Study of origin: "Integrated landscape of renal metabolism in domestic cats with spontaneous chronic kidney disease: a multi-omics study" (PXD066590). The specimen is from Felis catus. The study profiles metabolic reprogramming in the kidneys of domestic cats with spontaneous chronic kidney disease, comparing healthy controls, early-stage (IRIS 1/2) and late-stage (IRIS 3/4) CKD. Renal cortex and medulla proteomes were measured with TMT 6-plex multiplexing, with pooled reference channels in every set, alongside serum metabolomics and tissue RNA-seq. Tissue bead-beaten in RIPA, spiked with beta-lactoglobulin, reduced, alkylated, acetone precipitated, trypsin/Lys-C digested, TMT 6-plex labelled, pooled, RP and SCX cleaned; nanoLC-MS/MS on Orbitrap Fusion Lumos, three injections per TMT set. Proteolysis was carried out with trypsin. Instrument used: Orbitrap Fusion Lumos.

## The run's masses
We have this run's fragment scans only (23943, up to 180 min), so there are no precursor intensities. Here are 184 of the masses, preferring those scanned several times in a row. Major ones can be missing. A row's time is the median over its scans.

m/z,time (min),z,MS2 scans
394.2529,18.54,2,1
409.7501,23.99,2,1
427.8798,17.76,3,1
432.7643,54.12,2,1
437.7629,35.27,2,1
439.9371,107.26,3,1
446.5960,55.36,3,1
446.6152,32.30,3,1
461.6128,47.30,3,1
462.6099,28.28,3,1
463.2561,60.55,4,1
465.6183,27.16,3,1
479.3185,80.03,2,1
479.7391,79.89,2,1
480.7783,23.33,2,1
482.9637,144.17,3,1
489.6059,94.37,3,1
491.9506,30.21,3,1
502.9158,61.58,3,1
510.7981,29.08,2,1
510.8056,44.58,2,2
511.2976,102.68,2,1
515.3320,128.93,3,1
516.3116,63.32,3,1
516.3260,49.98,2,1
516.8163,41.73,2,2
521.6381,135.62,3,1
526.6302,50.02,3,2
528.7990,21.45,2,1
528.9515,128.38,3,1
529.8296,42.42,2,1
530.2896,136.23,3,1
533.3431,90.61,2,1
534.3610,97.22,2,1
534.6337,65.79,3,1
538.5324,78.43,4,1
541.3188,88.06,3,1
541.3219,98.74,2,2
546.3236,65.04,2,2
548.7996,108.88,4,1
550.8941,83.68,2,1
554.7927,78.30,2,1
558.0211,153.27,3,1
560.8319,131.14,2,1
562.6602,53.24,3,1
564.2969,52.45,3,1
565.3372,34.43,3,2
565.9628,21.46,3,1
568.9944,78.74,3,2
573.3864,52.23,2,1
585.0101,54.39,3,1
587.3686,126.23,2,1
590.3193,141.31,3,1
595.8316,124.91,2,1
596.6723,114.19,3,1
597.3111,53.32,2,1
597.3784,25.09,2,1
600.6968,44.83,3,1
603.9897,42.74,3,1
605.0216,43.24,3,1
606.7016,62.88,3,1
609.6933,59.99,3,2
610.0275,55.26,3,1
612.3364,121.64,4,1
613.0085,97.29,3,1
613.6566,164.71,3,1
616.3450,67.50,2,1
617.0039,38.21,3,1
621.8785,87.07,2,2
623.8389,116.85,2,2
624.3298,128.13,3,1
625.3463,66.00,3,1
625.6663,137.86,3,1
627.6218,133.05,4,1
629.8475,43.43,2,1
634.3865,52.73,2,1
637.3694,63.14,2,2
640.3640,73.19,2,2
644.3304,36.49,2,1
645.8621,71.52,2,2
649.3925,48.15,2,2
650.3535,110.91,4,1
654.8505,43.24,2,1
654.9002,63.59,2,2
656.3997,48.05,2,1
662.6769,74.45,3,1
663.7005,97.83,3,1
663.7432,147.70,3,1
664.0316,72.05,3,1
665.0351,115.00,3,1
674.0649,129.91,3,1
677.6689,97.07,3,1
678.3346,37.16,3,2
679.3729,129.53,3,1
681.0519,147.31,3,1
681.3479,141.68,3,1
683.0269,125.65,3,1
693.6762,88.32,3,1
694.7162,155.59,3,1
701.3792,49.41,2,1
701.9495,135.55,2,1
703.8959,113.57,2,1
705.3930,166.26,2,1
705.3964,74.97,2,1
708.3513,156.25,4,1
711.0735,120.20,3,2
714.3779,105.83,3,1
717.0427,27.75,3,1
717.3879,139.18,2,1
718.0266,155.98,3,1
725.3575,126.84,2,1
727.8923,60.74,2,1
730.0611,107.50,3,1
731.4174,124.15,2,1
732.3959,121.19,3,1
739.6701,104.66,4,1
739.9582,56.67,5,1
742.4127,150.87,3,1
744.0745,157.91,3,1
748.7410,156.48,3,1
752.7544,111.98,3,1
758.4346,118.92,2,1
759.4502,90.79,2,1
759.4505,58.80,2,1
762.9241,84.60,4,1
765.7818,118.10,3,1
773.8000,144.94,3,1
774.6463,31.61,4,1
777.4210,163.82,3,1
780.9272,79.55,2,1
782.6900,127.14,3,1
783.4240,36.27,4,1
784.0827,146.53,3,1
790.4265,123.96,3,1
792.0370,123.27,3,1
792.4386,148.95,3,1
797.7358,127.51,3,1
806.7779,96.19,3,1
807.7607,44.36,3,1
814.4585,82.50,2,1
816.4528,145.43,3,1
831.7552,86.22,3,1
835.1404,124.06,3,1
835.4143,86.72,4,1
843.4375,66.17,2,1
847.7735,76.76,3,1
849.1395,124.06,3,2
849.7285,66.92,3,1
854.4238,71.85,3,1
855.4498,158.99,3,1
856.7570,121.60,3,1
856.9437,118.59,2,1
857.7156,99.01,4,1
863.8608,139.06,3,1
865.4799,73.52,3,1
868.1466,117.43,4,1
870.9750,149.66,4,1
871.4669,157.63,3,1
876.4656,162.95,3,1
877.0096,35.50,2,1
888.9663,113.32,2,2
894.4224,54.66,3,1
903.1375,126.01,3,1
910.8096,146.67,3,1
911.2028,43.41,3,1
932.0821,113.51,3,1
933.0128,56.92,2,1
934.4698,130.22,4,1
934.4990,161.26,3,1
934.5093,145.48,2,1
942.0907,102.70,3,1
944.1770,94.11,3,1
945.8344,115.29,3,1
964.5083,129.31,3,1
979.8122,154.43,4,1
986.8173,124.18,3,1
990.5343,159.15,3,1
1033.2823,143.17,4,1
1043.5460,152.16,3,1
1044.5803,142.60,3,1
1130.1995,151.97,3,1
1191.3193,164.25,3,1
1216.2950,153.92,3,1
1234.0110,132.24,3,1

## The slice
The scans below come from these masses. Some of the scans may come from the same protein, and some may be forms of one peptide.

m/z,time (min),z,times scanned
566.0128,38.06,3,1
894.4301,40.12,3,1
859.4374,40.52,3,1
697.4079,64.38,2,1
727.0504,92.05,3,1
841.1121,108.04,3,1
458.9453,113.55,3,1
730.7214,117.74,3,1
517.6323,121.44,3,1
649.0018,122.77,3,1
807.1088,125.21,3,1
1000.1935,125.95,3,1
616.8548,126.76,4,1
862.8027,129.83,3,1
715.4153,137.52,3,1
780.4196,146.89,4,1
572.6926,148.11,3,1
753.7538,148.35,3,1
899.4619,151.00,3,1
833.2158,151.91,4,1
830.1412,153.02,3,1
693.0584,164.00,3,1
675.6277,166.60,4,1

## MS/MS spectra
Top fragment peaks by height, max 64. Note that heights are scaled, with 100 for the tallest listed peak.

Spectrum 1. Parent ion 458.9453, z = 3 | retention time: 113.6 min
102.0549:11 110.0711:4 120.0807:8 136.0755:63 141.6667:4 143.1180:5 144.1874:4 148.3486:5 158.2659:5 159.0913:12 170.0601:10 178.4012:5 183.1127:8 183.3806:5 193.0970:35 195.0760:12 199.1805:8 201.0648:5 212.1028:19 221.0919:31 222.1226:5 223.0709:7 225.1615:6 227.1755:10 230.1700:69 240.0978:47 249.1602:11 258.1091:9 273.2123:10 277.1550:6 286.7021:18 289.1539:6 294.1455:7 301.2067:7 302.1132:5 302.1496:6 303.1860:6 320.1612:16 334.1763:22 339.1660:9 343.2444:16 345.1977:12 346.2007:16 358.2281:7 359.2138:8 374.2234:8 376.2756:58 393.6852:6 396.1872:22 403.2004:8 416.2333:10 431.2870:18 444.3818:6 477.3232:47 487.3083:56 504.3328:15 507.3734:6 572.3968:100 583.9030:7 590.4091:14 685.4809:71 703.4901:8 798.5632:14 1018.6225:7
Fragment annotation: no assignments
Matches: no peptide assigned

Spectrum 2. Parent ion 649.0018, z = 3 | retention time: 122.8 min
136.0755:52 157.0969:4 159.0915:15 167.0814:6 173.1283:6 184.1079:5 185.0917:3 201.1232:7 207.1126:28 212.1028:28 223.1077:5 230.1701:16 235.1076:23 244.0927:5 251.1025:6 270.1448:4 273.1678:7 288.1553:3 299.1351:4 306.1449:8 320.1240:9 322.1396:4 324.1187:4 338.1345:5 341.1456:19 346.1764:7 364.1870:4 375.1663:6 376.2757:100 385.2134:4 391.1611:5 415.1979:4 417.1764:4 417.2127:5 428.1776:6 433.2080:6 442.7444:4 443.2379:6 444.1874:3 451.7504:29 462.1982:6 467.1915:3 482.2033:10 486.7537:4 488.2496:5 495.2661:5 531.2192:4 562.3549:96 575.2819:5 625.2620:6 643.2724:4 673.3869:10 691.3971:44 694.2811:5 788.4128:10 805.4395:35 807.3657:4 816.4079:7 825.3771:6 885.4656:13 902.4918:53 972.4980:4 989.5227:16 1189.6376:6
Fragment annotation: y(1) +K(tmt) at 376.2757, y(2) +W at 562.3549, y(3) +E at 691.3971, y(4) +N at 805.4395, y(5) +P at 902.4918, y(5)++ at 451.7504, y(6) +S at 989.5227, y(6)++ at 495.2661, y(8) +SL at 1189.6376, b(2) +YA at 235.1076, b(3) +A at 306.1449, b(6) +SSY at 643.2724, y(2)-NH3++ at 273.1678, y(3)-H2O at 673.3869, y(4)-NH3 at 788.4128, y(5)-NH3 at 885.4656, y(5)-H2O++ at 442.7444, y(5)-NH3++ at 443.2379, y(6)-NH3 at 972.4980, y(6)-NH3++ at 486.7537, b(4)-H2O at 375.1663, b(5)-H2O at 462.1982, b(6)-H2O at 625.2620, b(8)-H2O at 825.3771, a(2) at 207.1126, SP-CO internal at 157.0969, SP-H2O internal at 167.0814, LS-CO internal at 173.1283, PN-CO internal at 184.1079, SP internal at 185.0917, LS internal at 201.1232, PN internal at 212.1028, SY-CO internal at 223.1077, NE internal at 244.0927, SY internal at 251.1025, SLS-H2O internal at 270.1448, SLS internal at 288.1553, SPN internal at 299.1351, SSY-H2O internal at 320.1240, SSY internal at 338.1345, PNE internal at 341.1456, SYL-H2O internal at 346.1764, SYL internal at 364.1870, SPNE internal at 428.1776, immonium Y at 136.0755, immonium W at 159.0915, tag ion at 230.1701
Matches:
#1 YAASSYLSLSPNEWK(tmt) [99%]

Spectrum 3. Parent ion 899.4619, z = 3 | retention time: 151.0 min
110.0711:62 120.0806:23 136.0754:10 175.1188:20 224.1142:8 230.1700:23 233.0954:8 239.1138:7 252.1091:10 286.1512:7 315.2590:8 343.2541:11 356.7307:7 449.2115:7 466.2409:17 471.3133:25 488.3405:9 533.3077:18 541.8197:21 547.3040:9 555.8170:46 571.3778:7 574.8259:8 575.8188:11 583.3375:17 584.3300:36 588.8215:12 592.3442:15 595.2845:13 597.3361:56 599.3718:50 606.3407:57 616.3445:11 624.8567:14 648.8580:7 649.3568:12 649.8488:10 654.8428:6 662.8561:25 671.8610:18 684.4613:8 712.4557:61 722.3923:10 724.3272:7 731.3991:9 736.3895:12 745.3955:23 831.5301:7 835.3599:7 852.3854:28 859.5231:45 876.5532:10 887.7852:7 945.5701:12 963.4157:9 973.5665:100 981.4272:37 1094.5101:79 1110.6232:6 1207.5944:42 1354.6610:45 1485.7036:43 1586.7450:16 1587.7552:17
Fragment annotation: y(1) +R at 175.1188, y(3) +YQ at 466.2409, y(4) +E at 595.2845, y(5) +E at 724.3272, y(6) +Q at 852.3854, y(7) +E at 981.4272, y(8) +L at 1094.5101, y(9) +I at 1207.5944, y(10) +F at 1354.6610, y(11) +M at 1485.7036, y(12) +T at 1586.7450, b(1) +(tmt)-L at 343.2541, b(2) +Q at 471.3133, b(3) +Q at 599.3718, b(4) +L at 712.4557, b(5) +F at 859.5231, b(6) +N at 973.5665, b(7) +H at 1110.6232, b(7)++ at 555.8170, b(8)++ +T at 606.3407, b(9)++ +M at 671.8610, b(10)++ +F at 745.3955, y(2)-NH3 at 286.1512, y(3)-NH3 at 449.2115, y(6)-NH3 at 835.3599, y(7)-H2O at 963.4157, b(7)-NH3++ at 547.3040, b(8)-H2O++ at 597.3361, b(9)-H2O++ at 662.8561, b(10)-H2O++ at 736.3895, a(1) at 315.2590, a(3) at 571.3778, a(4) at 684.4613, a(5) at 831.5301, a(6) at 945.5701, NH-CO internal at 224.1142, TM internal at 233.0954, HT internal at 239.1138, NH internal at 252.1091, immonium H at 110.0711, immonium F at 120.0806, immonium Y at 136.0754, tag ion at 230.1700, y(12) iso1 at 1587.7552
Matches:
#1 (tmt)-LQQLFNHTMFILEQEEYQR [99%]

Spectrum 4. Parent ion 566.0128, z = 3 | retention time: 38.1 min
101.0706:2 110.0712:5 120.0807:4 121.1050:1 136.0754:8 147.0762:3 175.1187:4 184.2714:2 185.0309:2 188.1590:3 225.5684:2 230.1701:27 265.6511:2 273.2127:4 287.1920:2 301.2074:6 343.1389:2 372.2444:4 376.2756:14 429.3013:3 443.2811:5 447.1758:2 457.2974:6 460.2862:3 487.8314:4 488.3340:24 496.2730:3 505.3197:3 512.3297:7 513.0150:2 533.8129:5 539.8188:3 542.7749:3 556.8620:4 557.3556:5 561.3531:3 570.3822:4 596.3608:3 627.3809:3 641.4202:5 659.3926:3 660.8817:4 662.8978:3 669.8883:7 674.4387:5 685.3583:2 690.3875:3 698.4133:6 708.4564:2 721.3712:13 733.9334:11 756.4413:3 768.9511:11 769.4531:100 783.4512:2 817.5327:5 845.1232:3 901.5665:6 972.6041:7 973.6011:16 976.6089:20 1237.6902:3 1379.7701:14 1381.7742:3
Fragment annotation: y(1) +K(tmt) at 376.2756, y(2) +E at 505.3197, y(4)++ +K(tmt)L at 488.3340, y(6)++ +YD at 627.3809, y(7)++ +A at 662.8978, y(8)++ +A at 698.4133, b(1) +(tmt)-A at 301.2074, b(2) +A at 372.2444, b(3) +A at 443.2811, b(5) +YD at 721.3712, b(6)++ +K(tmt) at 539.8188, b(7)++ +L at 596.3608, b(8)++ +E at 660.8817, a(1) at 273.2127, immonium Y at 136.0754, tag ion at 230.1701
Matches:
#1 (tmt)-AAAYDK(tmt)LEK(tmt) [99%]

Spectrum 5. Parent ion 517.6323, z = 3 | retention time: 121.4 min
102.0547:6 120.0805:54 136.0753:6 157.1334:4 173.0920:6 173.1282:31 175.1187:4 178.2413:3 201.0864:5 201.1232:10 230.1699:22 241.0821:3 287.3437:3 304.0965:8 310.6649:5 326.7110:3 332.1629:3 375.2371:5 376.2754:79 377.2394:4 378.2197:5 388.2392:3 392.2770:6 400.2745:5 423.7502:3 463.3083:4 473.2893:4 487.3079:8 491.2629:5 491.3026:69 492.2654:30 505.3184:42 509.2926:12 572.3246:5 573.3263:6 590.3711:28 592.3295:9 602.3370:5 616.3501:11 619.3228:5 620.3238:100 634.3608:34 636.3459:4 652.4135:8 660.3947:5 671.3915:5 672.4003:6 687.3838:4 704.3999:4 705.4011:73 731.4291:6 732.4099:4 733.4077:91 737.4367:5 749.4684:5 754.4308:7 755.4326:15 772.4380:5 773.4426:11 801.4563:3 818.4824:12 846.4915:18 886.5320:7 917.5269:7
Fragment annotation: y(1) +K(tmt) at 376.2754, y(2) +E at 505.3184, y(3) +E at 634.3608, y(4) +A at 705.4011, y(5) +L at 818.4824, b(1) +(tmt)-F at 377.2394, b(2) +D at 492.2654, b(3) +Q at 620.3238, b(4) +L at 733.4077, b(5) +L at 846.4915, b(6) +A at 917.5269, y(2)-H2O at 487.3079, y(3)-H2O at 616.3501, y(4)-H2O at 687.3838, y(5)-NH3 at 801.4563, a(3) at 592.3295, AE-CO internal at 173.0920, AE internal at 201.0864, immonium E at 102.0547, immonium F at 120.0805, tag ion at 230.1699
Matches:
#1 (tmt)-FDQLLAEEK(tmt) [99%]

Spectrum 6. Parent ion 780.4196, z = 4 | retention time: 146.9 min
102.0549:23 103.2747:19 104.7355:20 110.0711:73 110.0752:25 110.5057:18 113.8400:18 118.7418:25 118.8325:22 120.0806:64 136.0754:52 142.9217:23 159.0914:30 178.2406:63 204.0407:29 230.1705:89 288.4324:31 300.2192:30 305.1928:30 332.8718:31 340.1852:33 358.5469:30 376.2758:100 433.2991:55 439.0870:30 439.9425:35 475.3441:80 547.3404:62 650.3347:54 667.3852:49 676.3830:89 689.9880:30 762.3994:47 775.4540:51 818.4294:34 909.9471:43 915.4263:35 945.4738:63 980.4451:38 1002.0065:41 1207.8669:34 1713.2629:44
Fragment annotation: y(1) +K(tmt) at 376.2758, y(2) +G at 433.2991, y(3) +N at 547.3404, y(4) +E at 676.3830, y(5) +V at 775.4540, b(15)++ at 909.9471, b(16)++ +A at 945.4738, b(17)++ +I at 1002.0065, immonium E at 102.0549, immonium F at 120.0806, tag ion at 230.1705
Matches:
#1 SGFEPASLK(tmt)EEVGEEAIVELVENGK(tmt) [90%]

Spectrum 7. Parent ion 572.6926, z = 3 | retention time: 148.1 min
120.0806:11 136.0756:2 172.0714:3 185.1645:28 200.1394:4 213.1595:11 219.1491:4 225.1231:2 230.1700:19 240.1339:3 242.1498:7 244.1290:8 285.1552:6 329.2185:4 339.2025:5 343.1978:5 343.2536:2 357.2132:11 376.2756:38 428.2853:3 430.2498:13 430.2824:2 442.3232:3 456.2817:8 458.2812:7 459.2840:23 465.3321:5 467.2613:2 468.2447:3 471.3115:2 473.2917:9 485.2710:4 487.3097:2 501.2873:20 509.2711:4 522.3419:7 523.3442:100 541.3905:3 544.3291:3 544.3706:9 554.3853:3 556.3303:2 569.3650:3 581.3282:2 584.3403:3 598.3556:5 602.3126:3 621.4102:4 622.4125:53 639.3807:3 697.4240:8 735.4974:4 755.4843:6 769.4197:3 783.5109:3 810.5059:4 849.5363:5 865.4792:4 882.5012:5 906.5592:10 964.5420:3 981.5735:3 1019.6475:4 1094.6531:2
Fragment annotation: y(1) +K(tmt) at 376.2756, y(2) +F at 523.3442, y(3) +V at 622.4125, y(4) +I at 735.4974, y(5) +N at 849.5363, y(6) +G at 906.5592, y(7) +L at 1019.6475, b(2) +VI at 213.1595, b(4) +SG at 357.2132, b(5) +V at 456.2817, b(6) +L at 569.3650, b(7) +Q at 697.4240, b(8) +L at 810.5059, b(10) +GN at 981.5735, b(11) +I at 1094.6531, b(4)-H2O at 339.2025, b(10)-NH3 at 964.5420, a(2) at 185.1645, a(4) at 329.2185, a(5) at 428.2853, GN internal at 172.0714, LQ internal at 242.1498, SGV internal at 244.1290, LGN internal at 285.1552, immonium F at 120.0806, tag ion at 230.1700
Matches:
#1 VISGVLQLGNIVFK(tmt) [99%]

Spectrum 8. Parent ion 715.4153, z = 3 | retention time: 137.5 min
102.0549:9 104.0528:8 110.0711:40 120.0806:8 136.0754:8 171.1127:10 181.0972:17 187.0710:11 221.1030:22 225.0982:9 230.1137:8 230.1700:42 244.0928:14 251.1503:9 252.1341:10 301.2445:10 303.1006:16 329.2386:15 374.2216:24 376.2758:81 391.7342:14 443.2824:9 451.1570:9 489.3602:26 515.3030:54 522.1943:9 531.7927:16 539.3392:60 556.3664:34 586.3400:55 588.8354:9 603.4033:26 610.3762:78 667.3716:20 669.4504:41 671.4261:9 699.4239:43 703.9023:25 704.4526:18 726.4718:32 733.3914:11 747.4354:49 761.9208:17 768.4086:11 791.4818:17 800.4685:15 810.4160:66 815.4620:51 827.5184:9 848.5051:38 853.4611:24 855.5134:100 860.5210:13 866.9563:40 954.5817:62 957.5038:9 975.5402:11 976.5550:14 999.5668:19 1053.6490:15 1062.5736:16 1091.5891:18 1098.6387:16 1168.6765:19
Fragment annotation: y(1) +K(tmt) at 376.2758, y(2) +L at 489.3602, y(3) +N at 603.4033, y(4) +T at 704.4526, y(5) +S at 791.4818, y(6) +G at 848.5051, y(7) +Q at 976.5550, y(8) +D at 1091.5891, b(1) +(tmt)-V at 329.2386, b(2) +N at 443.2824, b(3) +I at 556.3664, b(4) +I at 669.4504, b(5) +G at 726.4718, b(6) +E at 855.5134, b(7) +V at 954.5817, b(8) +V at 1053.6490, b(9) +D at 1168.6765, b(3)-NH3 at 539.3392, a(1) at 301.2445, a(6) at 827.5184, immonium E at 102.0549, tag ion at 230.1700
Matches:
#1 (tmt)-VNIIGEVVDQGSTNLK(tmt) [99%]

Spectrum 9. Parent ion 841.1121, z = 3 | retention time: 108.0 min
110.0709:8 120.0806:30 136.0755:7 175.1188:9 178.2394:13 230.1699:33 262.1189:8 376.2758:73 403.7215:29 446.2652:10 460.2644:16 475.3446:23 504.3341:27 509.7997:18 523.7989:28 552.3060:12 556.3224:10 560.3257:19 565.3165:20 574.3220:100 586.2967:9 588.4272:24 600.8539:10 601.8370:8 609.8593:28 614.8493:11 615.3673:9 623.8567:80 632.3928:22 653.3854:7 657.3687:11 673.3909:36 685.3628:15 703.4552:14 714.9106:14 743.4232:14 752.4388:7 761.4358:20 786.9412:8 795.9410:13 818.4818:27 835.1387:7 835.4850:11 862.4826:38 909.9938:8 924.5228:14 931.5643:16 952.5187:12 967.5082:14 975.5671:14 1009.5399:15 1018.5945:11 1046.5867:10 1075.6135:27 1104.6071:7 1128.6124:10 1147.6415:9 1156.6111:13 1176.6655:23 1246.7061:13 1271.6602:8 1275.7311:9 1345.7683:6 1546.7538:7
Fragment annotation: y(1) +K(tmt) at 376.2758, y(2) +Q at 504.3341, y(3) +Q at 632.3928, y(4) +E at 761.4358, y(5) +T at 862.4826, y(6) +L at 975.5671, y(7) +E at 1104.6071, b(5) at 556.3224, b(6) +E at 685.3628, b(9) +PGL at 952.5187, b(10) +G at 1009.5399, b(11) +F at 1156.6111, b(14) +NFE at 1546.7538, y(3)-NH3 at 615.3673, y(4)-H2O at 743.4232, a(6) at 657.3687, a(9) at 924.5228, a(11) at 1128.6124, PGLGFN internal at 586.2967, immonium F at 120.0806, tag ion at 230.1699
Matches:
#1 ASLQREPGLGFNFELTEQQK(tmt) [99%]

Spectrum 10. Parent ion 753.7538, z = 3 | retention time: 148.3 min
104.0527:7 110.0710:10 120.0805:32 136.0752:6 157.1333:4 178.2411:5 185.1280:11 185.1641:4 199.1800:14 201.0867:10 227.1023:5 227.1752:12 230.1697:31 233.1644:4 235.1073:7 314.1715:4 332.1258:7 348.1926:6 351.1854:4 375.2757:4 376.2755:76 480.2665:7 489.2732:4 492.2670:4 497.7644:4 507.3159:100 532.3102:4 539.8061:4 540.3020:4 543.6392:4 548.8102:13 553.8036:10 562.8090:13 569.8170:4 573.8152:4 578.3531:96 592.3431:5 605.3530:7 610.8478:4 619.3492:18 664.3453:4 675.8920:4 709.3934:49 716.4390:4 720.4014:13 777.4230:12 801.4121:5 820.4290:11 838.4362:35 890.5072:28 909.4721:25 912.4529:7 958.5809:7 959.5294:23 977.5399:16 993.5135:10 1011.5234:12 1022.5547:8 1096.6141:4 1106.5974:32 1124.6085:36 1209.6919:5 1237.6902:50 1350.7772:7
Fragment annotation: y(1) +K(tmt) at 376.2755, y(2) +M at 507.3159, y(3) +A at 578.3531, y(4) +M at 709.3934, y(5) +E at 838.4362, y(6) +A at 909.4721, y(7) +L at 1022.5547, b(2) +LL at 227.1752, b(5) +VEH at 592.3431, b(6) +Q at 720.4014, b(7) +G at 777.4230, b(8) +I at 890.5072, b(9) +S at 977.5399, b(9)++ at 489.2732, b(10) +F at 1124.6085, b(10)++ at 562.8090, b(11) +L at 1237.6902, b(11)++ at 619.3492, b(12) +L at 1350.7772, b(12)++ at 675.8920, y(5)-H2O at 820.4290, b(9)-H2O at 959.5294, b(9)-H2O++ at 480.2665, b(10)-H2O at 1106.5974, b(10)-H2O++ at 553.8036, a(2) at 199.1800, a(10) at 1096.6141, a(11) at 1209.6919, LA-CO internal at 157.1333, LA internal at 185.1280, AE internal at 201.0867, SF internal at 235.1073, LAE internal at 314.1715, AEM internal at 332.1258, ISF internal at 348.1926, immonium M at 104.0527, immonium H at 110.0710, immonium F at 120.0805, tag ion at 230.1697
Matches:
#1 LLVEHQGISFLLAEMAMK(tmt) [99%]

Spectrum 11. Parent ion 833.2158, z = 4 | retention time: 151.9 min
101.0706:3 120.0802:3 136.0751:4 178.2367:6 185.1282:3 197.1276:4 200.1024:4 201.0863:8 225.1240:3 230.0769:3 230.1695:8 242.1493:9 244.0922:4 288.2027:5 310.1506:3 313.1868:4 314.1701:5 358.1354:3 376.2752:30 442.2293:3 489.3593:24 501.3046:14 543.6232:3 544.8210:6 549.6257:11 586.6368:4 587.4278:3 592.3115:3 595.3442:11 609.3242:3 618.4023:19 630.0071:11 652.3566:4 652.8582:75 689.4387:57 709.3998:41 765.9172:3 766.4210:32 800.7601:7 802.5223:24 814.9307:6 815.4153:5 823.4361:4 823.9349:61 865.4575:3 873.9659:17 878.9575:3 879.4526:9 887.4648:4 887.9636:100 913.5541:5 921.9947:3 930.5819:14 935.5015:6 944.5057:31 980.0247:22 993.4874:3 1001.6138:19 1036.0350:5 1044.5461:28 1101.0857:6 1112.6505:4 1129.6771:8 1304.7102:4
Fragment annotation: y(1) +K(tmt) at 376.2752, y(2) +L at 489.3593, y(3) +E at 618.4023, y(4) +A at 689.4387, y(5) +I at 802.5223, y(6) +Q at 930.5819, y(8) +QA at 1129.6771, b(1) +(tmt)-K(tmt) at 587.4278, b(5)++ at 501.3046, b(6)++ +S at 544.8210, b(7)++ +T at 595.3442, b(8) +D at 1304.7102, b(8)++ at 652.8582, b(9)++ +L at 709.3998, b(10)++ +N at 766.4210, b(11)++ +D at 823.9349, b(12)++ +Q at 887.9636, b(13)++ +I at 944.5057, b(14)++ +A at 980.0247, b(15)++ +E at 1044.5461, b(16)++ +L at 1101.0857, y(6)-NH3 at 913.5541, y(8)-NH3 at 1112.6505, b(11)-H2O++ at 814.9307, b(11)-NH3++ at 815.4153, b(12)-H2O++ at 878.9575, b(12)-NH3++ at 879.4526, b(13)-H2O++ at 935.5015, b(15)-NH3++ at 1036.0350, IA internal at 185.1282, QA internal at 200.1024, AE internal at 201.0863, ND internal at 230.0769, QI internal at 242.1493, DQ internal at 244.0922, QIA internal at 313.1868, IAE internal at 314.1701, NDQ internal at 358.1354, QIAE internal at 442.2293, immonium Q at 101.0706, tag ion at 230.1695
Matches:
#1 (tmt)-K(tmt)LEGDSTDLNDQIAELQAQIAELK(tmt) [99%]

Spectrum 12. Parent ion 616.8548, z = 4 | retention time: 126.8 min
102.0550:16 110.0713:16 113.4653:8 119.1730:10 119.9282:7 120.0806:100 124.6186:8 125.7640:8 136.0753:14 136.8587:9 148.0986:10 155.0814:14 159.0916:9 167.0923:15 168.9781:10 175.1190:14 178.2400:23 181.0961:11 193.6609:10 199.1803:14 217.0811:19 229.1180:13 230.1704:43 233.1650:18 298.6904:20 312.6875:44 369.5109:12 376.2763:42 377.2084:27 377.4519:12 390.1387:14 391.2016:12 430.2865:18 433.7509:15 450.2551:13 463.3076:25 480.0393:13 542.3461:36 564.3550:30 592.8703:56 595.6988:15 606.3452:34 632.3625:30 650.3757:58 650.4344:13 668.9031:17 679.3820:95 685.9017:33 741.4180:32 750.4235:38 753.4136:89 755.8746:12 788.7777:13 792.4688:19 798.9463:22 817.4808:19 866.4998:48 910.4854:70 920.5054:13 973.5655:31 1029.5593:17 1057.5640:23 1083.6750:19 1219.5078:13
Fragment annotation: y(1) +K(tmt) at 376.2763, y(8) at 1083.6750, y(8)++ at 542.3461, y(9)++ +T at 592.8703, y(11)++ +AD at 685.9017, y(12)++ +E at 750.4235, b(4) at 606.3452, b(5) +F at 753.4136, b(6) +I at 866.4998, y(12)-H2O++ at 741.4180, immonium E at 102.0550, immonium F at 120.0806, tag ion at 230.1704
Matches:
#1 (tmt)-AFTGFIVEADTPGVQIGRK(tmt) [99%]

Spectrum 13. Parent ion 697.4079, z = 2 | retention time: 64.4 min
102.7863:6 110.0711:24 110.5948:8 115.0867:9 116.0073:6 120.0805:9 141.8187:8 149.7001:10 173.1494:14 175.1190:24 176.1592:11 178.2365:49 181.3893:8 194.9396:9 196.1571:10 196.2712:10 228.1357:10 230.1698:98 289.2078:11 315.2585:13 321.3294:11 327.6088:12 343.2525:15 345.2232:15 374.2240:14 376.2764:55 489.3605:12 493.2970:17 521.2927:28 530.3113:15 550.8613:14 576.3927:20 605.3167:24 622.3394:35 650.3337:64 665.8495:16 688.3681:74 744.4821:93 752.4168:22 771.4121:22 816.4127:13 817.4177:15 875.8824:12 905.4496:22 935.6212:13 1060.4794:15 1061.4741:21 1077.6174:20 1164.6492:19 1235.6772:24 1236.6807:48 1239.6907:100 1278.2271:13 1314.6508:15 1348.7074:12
Fragment annotation: y(1) +K(tmt) at 376.2764, y(2) +L at 489.3605, y(3) +S at 576.3927, y(5) +PA at 744.4821, y(8) +GFE at 1077.6174, b(2) +(tmt)-SG at 374.2240, b(3) +F at 521.2927, b(4) +E at 650.3337, b(7) +PAS at 905.4496, y(8)-H2O++ at 530.3113, a(1) at 289.2078, a(3) at 493.2970, a(4) at 622.3394, immonium F at 120.0805, tag ion at 230.1698
Matches:
#1 (tmt)-SGFEPASLK(tmt) [99%]
Looks chimeric with: (tmt)-IM(ox)DPNIVGNEHYDVAR, 3+, precursor 696.68. Ions: y(1) at 175.1190, y(3) at 345.2232, b(3) at 605.3167, b(5) at 816.4127, y(9) at 1060.4794

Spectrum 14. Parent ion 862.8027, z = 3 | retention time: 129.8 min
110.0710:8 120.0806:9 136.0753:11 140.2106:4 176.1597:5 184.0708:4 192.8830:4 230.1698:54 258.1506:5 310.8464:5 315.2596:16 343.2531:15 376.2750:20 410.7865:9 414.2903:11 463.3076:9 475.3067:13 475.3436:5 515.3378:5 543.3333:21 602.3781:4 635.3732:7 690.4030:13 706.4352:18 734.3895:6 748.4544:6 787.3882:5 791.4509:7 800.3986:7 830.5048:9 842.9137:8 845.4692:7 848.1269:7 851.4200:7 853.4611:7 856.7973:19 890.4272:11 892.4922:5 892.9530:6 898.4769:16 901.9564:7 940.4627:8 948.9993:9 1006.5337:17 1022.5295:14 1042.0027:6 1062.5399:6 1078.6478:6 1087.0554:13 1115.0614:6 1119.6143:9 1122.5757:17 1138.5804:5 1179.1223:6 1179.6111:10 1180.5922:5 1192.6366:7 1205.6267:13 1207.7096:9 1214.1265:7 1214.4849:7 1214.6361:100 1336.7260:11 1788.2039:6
Fragment annotation: y(1) +K(tmt) at 376.2750, y(2) +S at 463.3076, y(3)++ +K(tmt) at 410.7865, y(4)++ +E at 475.3067, y(5) +E at 1078.6478, y(7) +EE at 1336.7260, y(8)++ +M at 734.3895, y(11)++ +TNL at 898.4769, y(12)++ +T at 948.9993, y(13)++ +F at 1022.5295, y(14)++ +E at 1087.0554, y(15)++ +A at 1122.5757, b(1) +(tmt)-I at 343.2531, b(2) +A at 414.2903, b(3) +E at 543.3333, b(4) +F at 690.4030, b(5) +T at 791.4509, b(6) +T at 892.4922, b(7) +N at 1006.5337, b(8) +L at 1119.6143, b(14)++ at 1062.5399, a(1) at 315.2596, a(3) at 515.3378, p-H2O+++ at 856.7973, immonium F at 120.0806, tag ion at 230.1698
Matches:
#1 (tmt)-IAEFTTNLMEEEEK(tmt)SK(tmt) [99%]

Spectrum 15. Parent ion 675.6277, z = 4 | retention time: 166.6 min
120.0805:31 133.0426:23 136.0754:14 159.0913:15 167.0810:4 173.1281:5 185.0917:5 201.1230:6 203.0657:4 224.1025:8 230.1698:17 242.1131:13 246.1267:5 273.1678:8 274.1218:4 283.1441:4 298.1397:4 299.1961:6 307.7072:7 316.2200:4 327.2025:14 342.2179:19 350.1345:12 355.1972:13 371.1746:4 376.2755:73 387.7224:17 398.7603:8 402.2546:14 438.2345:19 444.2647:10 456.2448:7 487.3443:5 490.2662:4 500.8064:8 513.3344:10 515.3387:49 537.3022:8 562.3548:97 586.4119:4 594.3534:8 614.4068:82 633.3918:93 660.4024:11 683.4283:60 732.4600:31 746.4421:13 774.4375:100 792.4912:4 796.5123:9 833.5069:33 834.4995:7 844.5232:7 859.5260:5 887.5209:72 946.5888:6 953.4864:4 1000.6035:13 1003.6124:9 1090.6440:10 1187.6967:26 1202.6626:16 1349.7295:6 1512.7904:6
Fragment annotation: y(1) +K(tmt) at 376.2755, y(2) +W at 562.3548, y(3) +A at 633.3918, y(4) +V at 732.4600, y(5) +T at 833.5069, y(6) +L at 946.5888, y(7) +G at 1003.6124, y(8) +S at 1090.6440, y(9) +P at 1187.6967, y(9)++ at 594.3534, b(2) +(tmt)-AT at 402.2546, b(3) +L at 515.3387, b(4) +V at 614.4068, b(5) +C(cam) at 774.4375, b(6) +L at 887.5209, b(7) +I at 1000.6035, b(9) +SD at 1202.6626, b(10) +F at 1349.7295, b(11) +Y at 1512.7904, y(2)-NH3++ at 273.1678, a(3) at 487.3443, a(4) at 586.4119, a(5) at 746.4421, a(6) at 859.5260, PS-H2O internal at 167.0810, IS-CO internal at 173.1281, PS internal at 185.0917, IS internal at 201.1230, SD internal at 203.0657, PSG-H2O internal at 224.1025, PSG internal at 242.1131, C(cam)L-CO internal at 246.1267, C(cam)L internal at 274.1218, SDF internal at 350.1345, PSGL internal at 355.1972, PSGLT internal at 456.2448, immonium F at 120.0805, immonium C(cam) at 133.0426, immonium Y at 136.0754, immonium W at 159.0913, tag ion at 230.1698
Matches:
#1 (tmt)-ATLVC(cam)LISDFYPSGLTVAWK(tmt) [99%]

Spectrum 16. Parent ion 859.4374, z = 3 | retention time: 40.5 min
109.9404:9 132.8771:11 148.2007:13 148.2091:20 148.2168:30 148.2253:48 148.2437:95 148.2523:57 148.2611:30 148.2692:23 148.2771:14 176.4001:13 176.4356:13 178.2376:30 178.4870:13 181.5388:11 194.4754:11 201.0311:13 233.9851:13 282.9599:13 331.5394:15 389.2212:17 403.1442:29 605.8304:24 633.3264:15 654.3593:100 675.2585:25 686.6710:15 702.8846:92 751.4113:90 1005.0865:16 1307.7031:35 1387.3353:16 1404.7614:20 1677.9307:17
Fragment annotation: y(8)++ at 605.8304, y(9) +P at 1307.7031, y(9)++ at 654.3593, y(10) +P at 1404.7614, y(10)++ at 702.8846, y(11)++ +P at 751.4113, b(4) at 403.1442, b(7) +SQG at 675.2585, PPPP internal at 389.2212
Matches:
#1 (ac)-SSDASQGVVTTPPPPSMPHK(tmt)ER [90%]

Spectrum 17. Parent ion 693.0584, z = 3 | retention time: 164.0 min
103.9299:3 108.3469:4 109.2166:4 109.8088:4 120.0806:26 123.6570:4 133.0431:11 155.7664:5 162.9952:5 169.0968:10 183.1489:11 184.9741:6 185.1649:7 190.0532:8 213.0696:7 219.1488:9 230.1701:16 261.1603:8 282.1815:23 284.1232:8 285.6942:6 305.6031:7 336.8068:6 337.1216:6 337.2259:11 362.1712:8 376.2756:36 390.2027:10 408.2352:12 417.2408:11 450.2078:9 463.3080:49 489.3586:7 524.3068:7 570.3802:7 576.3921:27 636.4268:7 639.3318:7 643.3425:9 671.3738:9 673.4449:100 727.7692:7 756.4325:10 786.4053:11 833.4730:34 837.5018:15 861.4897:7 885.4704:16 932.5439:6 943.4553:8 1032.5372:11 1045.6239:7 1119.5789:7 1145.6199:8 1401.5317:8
Fragment annotation: y(1) +K(tmt) at 376.2756, y(2) +S at 463.3080, y(3) +L at 576.3921, y(4) +P at 673.4449, y(4)++ at 337.2259, y(5) +C(cam) at 833.4730, y(5)++ at 417.2408, y(6) +V at 932.5439, y(7) +L at 1045.6239, b(3) +VFD at 362.1712, b(6) +PAL at 643.3425, b(7) +L at 756.4325, b(8) +E at 885.4704, b(9) +F at 1032.5372, b(10) +L at 1145.6199, y(5)-H2O++ at 408.2352, a(2) at 219.1488, PA internal at 169.0968, FL internal at 261.1603, PAL internal at 282.1815, DPA internal at 284.1232, LEF internal at 390.2027, PALLE internal at 524.3068, PALLEF internal at 671.3738, immonium F at 120.0806, immonium C(cam) at 133.0431, tag ion at 230.1701
Matches:
#1 VFDPALLEFLVC(cam)PLSK(tmt) [99%]

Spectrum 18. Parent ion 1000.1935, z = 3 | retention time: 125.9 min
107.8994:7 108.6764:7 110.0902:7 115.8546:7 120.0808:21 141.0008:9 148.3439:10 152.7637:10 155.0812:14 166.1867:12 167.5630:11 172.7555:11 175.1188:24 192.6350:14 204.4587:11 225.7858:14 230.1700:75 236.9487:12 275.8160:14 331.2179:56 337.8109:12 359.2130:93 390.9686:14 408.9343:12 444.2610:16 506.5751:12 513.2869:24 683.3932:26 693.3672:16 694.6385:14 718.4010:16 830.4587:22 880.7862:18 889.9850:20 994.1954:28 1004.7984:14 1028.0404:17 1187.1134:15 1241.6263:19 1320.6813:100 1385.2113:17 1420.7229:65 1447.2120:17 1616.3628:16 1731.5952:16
Fragment annotation: y(1) +R at 175.1188, y(6) at 693.3672, y(10)++ at 718.4010, y(13)++ +LTE at 889.9850, y(15)++ +FE at 1028.0404, y(18)++ +GFN at 1187.1134, y(21)++ +PGL at 1320.6813, b(1) +(tmt)-E at 359.2130, b(3) +PG at 513.2869, b(5) +LG at 683.3932, b(6) +F at 830.4587, a(1) at 331.2179, p-H2O+++ at 994.1954, PG internal at 155.0812, immonium F at 120.0808, tag ion at 230.1700
Matches:
#1 (tmt)-EPGLGFNFELTEQQK(tmt)EFQATAR [90%]

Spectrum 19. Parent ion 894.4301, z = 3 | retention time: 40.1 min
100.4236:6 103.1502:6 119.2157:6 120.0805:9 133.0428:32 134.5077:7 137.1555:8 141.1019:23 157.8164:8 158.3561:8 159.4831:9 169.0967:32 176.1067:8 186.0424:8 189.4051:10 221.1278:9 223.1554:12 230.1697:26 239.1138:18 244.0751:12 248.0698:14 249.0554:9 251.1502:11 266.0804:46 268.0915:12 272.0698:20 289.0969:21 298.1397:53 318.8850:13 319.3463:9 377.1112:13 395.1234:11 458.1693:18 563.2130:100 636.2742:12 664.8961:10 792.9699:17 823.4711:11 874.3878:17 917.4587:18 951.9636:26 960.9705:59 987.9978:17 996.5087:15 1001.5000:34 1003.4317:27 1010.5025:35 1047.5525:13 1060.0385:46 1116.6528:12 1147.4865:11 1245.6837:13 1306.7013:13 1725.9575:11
Fragment annotation: y(2) +C(cam)S at 266.0804, y(3) +E at 395.1234, y(5) +PA at 563.2130, b(7) at 874.3878, b(8) +E at 1003.4317, b(10) +GS at 1147.4865, b(14)++ at 917.4587, b(15)++ +S at 960.9705, b(16)++ +V at 1010.5025, b(17)++ +V at 1060.0385, y(2)-H2O at 248.0698, y(3)-H2O at 377.1112, b(15)-H2O++ at 951.9636, b(16)-H2O++ at 1001.5000, a(2) at 221.1278, PA-CO internal at 141.1019, PA internal at 169.0967, TH internal at 239.1138, C(cam)Q internal at 289.0969, PAE internal at 298.1397, PAEC(cam) internal at 458.1693, immonium F at 120.0805, immonium C(cam) at 133.0428, tag ion at 230.1697
Matches:
#1 FTC(cam)QVTHEGSTVEK(tmt)SVVPAEC(cam)S [90%]

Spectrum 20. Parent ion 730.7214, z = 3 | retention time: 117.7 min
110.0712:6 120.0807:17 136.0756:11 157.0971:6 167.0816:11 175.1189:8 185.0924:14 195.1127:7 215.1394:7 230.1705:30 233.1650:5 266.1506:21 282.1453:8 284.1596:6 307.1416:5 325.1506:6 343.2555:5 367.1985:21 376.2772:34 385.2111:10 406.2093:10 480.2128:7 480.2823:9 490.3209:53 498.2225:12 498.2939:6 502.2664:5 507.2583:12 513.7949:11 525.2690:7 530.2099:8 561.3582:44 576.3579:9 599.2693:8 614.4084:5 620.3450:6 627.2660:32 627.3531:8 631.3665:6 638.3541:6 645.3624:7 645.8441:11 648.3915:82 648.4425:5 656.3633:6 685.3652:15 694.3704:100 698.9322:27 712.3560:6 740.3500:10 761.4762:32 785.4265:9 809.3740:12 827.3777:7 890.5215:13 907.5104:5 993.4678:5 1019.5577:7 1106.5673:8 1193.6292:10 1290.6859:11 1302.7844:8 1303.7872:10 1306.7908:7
Fragment annotation: y(1) +K(tmt) at 376.2772, y(2) +N at 490.3209, y(3) +A at 561.3582, y(4) +S at 648.3915, y(5) +L at 761.4762, y(6) +E at 890.5215, y(7) +E at 1019.5577, y(9) +SS at 1193.6292, y(10) +P at 1290.6859, y(10)++ at 645.8441, y(11)++ +P at 694.3704, b(7) at 656.3633, y(4)-NH3 at 631.3665, y(11)-H2O++ at 685.3652, b(4)-H2O at 325.1506, b(6)-H2O at 525.2690, b(7)-H2O at 638.3541, b(8)-H2O at 785.4265, PS-CO internal at 157.0971, PS-H2O internal at 167.0816, PS internal at 185.0924, PP internal at 195.1127, TL internal at 215.1394, PSV-H2O internal at 266.1506, PPS internal at 282.1453, PSV internal at 284.1596, PSVT internal at 385.2111, PPSSE internal at 498.2225, PSVTL internal at 498.2939, PSSEE internal at 530.2099, PPSSEE internal at 627.2660, PSVTLF internal at 645.3624, immonium F at 120.0807, tag ion at 230.1705
Matches:
#1 SAPSVTLFPPSSEELSANK(tmt) [98%]

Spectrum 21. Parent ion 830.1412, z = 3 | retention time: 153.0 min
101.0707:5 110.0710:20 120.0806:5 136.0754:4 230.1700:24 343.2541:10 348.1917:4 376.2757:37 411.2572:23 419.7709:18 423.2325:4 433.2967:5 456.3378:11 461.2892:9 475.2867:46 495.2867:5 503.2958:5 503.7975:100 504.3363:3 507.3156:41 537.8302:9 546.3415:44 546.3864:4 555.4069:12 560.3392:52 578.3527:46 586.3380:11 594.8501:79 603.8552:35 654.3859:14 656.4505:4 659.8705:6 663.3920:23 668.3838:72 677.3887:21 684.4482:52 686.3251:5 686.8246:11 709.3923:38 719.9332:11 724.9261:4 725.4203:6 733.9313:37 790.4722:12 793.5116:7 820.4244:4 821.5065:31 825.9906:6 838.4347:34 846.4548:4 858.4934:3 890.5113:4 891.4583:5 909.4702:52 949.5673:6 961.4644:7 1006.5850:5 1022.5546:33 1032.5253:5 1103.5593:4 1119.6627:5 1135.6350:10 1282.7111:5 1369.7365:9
Against scan 10, the neutral mass is about 229.16 Da heavier. Recurring here: that scan's y(1), y(2), y(3), y(4), y(5), y(6) and y(7). Moved by the same mass: that scan's b(2) to 456.3378, b(5) to 821.5065, b(6) to 949.5673, b(7) to 1006.5850, b(8) to 1119.6627.
Fragment annotation: y(1) +K(tmt) at 376.2757, y(2) +M at 507.3156, y(3) +A at 578.3527, y(4) +M at 709.3923, y(5) +E at 838.4347, y(6) +A at 909.4702, y(7) +L at 1022.5546, y(8) +L at 1135.6350, y(9) +F at 1282.7111, y(10) +S at 1369.7365, b(1) +(tmt)-L at 343.2541, b(2) +L at 456.3378, b(3) +V at 555.4069, b(4) +E at 684.4482, b(5) +H at 821.5065, b(5)++ at 411.2572, b(6) +Q at 949.5673, b(6)++ at 475.2867, b(7) +G at 1006.5850, b(7)++ at 503.7975, b(8) +I at 1119.6627, b(8)++ at 560.3392, b(9)++ +S at 603.8552, b(10)++ +F at 677.3887, b(11)++ +L at 733.9313, b(12)++ +L at 790.4722, b(13)++ +A at 825.9906, b(14)++ +E at 890.5113, y(5)-H2O at 820.4244, y(6)-H2O at 891.4583, b(7)-NH3++ at 495.2867, b(9)-H2O++ at 594.8501, b(10)-H2O++ at 668.3838, b(11)-H2O++ at 724.9261, b(11)-NH3++ at 725.4203, a(4) at 656.4505, a(5) at 793.5116, ISF internal at 348.1917, immonium Q at 101.0707, immonium H at 110.0710, immonium F at 120.0806, tag ion at 230.1700
Matches:
#1 (tmt)-LLVEHQGISFLLAEMAMK(tmt) [99%]

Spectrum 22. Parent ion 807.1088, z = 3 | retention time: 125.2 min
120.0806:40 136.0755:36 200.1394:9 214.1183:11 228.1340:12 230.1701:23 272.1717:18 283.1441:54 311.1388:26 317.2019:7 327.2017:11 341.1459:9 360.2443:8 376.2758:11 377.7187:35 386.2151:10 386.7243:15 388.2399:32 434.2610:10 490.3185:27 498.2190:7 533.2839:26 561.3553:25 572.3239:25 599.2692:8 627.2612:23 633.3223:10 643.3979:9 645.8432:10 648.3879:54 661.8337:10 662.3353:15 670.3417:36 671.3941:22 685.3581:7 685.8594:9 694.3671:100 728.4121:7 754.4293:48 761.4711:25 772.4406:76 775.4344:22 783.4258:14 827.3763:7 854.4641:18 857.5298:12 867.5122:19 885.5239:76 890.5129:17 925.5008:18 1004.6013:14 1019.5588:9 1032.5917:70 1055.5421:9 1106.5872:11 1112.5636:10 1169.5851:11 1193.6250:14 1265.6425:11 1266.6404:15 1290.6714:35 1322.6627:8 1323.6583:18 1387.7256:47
Relative to scan 20, this peptide measures about 229.16 Da heavier. Shared peaks include scan 20's y(4), y(5), y(6), y(7), y(9), y(10), y(10)++ and y(11)++. Moved by the same mass: that scan's b(7) to 885.5239.
Fragment annotation: y(1) +K(tmt) at 376.2758, y(2) +N at 490.3185, y(3) +A at 561.3553, y(4) +S at 648.3879, y(5) +L at 761.4711, y(6) +E at 890.5129, y(7) +E at 1019.5588, y(8) +S at 1106.5872, y(9) +S at 1193.6250, y(10) +P at 1290.6714, y(10)++ at 645.8432, y(11) +P at 1387.7256, y(11)++ at 694.3671, b(1) +(tmt)-S at 317.2019, b(2) +A at 388.2399, b(4) +PS at 572.3239, b(5) +V at 671.3941, b(6) +T at 772.4406, b(7) +L at 885.5239, b(8) +F at 1032.5917, y(11)-H2O++ at 685.3581, y(11)-NH3++ at 685.8594, b(6)-H2O at 754.4293, b(7)-H2O at 867.5122, a(2) at 360.2443, a(5) at 643.3979, a(7) at 857.5298, a(8) at 1004.6013, PPSSE internal at 498.2190, PPSSEE internal at 627.2612, immonium F at 120.0806, tag ion at 230.1701
Matches:
#1 (tmt)-SAPSVTLFPPSSEELSANK(tmt) [99%]

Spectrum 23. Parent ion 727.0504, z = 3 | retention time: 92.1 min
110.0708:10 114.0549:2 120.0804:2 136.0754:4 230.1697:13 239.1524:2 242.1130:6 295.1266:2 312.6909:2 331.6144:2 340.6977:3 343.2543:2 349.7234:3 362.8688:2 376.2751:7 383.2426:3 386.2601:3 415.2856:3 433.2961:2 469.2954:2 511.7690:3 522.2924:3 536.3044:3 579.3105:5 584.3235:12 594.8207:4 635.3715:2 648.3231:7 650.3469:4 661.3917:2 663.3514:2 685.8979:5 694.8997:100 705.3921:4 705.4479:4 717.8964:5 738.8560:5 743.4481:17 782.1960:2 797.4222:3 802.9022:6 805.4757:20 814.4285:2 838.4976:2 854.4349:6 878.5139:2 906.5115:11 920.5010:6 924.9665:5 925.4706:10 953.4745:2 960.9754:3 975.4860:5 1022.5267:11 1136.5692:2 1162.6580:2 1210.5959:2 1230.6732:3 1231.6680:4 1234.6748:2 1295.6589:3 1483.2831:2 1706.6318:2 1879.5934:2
Fragment annotation: y(1) +K(tmt) at 376.2751, y(2) +C(cam) at 536.3044, y(3) +N at 650.3469, y(4) +F at 797.4222, y(5) +G at 854.4349, y(6) +A at 925.4706, y(7) +P at 1022.5267, y(7)++ at 511.7690, y(8) +N at 1136.5692, b(1) +(tmt)-L at 343.2543, b(5) at 743.4481, b(6) +Y at 906.5115, b(7)++ +H at 522.2924, b(8)++ +N at 579.3105, b(10)++ +PA at 663.3514, a(6) at 878.5139, immonium H at 110.0708, immonium F at 120.0804, immonium Y at 136.0754, tag ion at 230.1697
Matches:
#1 (tmt)-LTALDYHNPAGFNC(cam)K(tmt) [99%]

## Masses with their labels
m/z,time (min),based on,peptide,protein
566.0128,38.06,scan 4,(tmt)-AAAYDK(tmt)LEK(tmt),MYH9
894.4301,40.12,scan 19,FTC(cam)QVTHEGSTVEK(tmt)SVVPAEC(cam)S,Ig-like domain-containing protein (A0ABI7XR57)
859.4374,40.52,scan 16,(ac)-SSDASQGVVTTPPPPSMPHK(tmt)ER,ADD3
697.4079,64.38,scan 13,(tmt)-SGFEPASLK(tmt),MYH9
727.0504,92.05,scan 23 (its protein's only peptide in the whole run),(tmt)-LTALDYHNPAGFNC(cam)K(tmt),RTRAF (rests on one peptide)
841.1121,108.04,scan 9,ASLQREPGLGFNFELTEQQK(tmt),ALDH1A3
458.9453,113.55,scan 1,unassigned,-
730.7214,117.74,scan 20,SAPSVTLFPPSSEELSANK(tmt),a variant or close relative of Ig-like domain-containing protein (A0ABI7XR57)
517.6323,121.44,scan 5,(tmt)-FDQLLAEEK(tmt),MYH9
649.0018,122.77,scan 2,YAASSYLSLSPNEWK(tmt),Ig-like domain-containing protein (A0ABI7XR57)
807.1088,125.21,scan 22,(tmt)-SAPSVTLFPPSSEELSANK(tmt),a variant or close relative of Ig-like domain-containing protein (A0ABI7XR57)
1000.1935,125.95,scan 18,(tmt)-EPGLGFNFELTEQQK(tmt)EFQATAR,ALDH1A3
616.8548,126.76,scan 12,(tmt)-AFTGFIVEADTPGVQIGRK(tmt),ALDH1A3
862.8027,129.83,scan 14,(tmt)-IAEFTTNLMEEEEK(tmt)SK(tmt),MYH9
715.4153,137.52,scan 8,(tmt)-VNIIGEVVDQGSTNLK(tmt),ADD3
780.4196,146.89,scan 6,SGFEPASLK(tmt)EEVGEEAIVELVENGK(tmt),MYH9
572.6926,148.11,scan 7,VISGVLQLGNIVFK(tmt),MYH9
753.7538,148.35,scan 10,LLVEHQGISFLLAEMAMK(tmt),ALDH1A3
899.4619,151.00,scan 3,(tmt)-LQQLFNHTMFILEQEEYQR,MYH9
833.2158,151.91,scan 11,(tmt)-K(tmt)LEGDSTDLNDQIAELQAQIAELK(tmt),MYH9
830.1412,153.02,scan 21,(tmt)-LLVEHQGISFLLAEMAMK(tmt),ALDH1A3
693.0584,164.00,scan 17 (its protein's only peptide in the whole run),VFDPALLEFLVC(cam)PLSK(tmt),PYURF (rests on one peptide)
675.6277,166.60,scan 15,(tmt)-ATLVC(cam)LISDFYPSGLTVAWK(tmt),Ig-like domain-containing protein (A0ABI7XR57)

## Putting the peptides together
- Scans 2, 15, 19, 20 and 22: 4 peptides of Ig-like domain-containing protein (A0ABI7XR57) or of its close relatives.
- Scans 3, 4, 5, 6, 7, 11, 13 and 14: 8 peptides of Myosin-9 (MYH9, A0ABI7YXZ1). These scans cover residues 39-63, 342-355, 476-494, 1022-1037, 1073-1096, 1426-1434 and 1467-1475 of its 1981 residues.
- Scans 8 and 16: 2 peptides of Class II aldolase/adducin N-terminal domain-containing protein (ADD3, A0ABI7W1Y8). These scans cover residues 2-23 and 192-207 of its 674 residues.
- Scans 9, 10, 12, 18 and 21: 4 peptides of Medium-chain specific acyl-CoA dehydrogenase, mitochondrial (ALDH1A3, A0ABI7Y1A1). These scans cover residues 87-113, 278-296 and 372-389 of its 481 residues.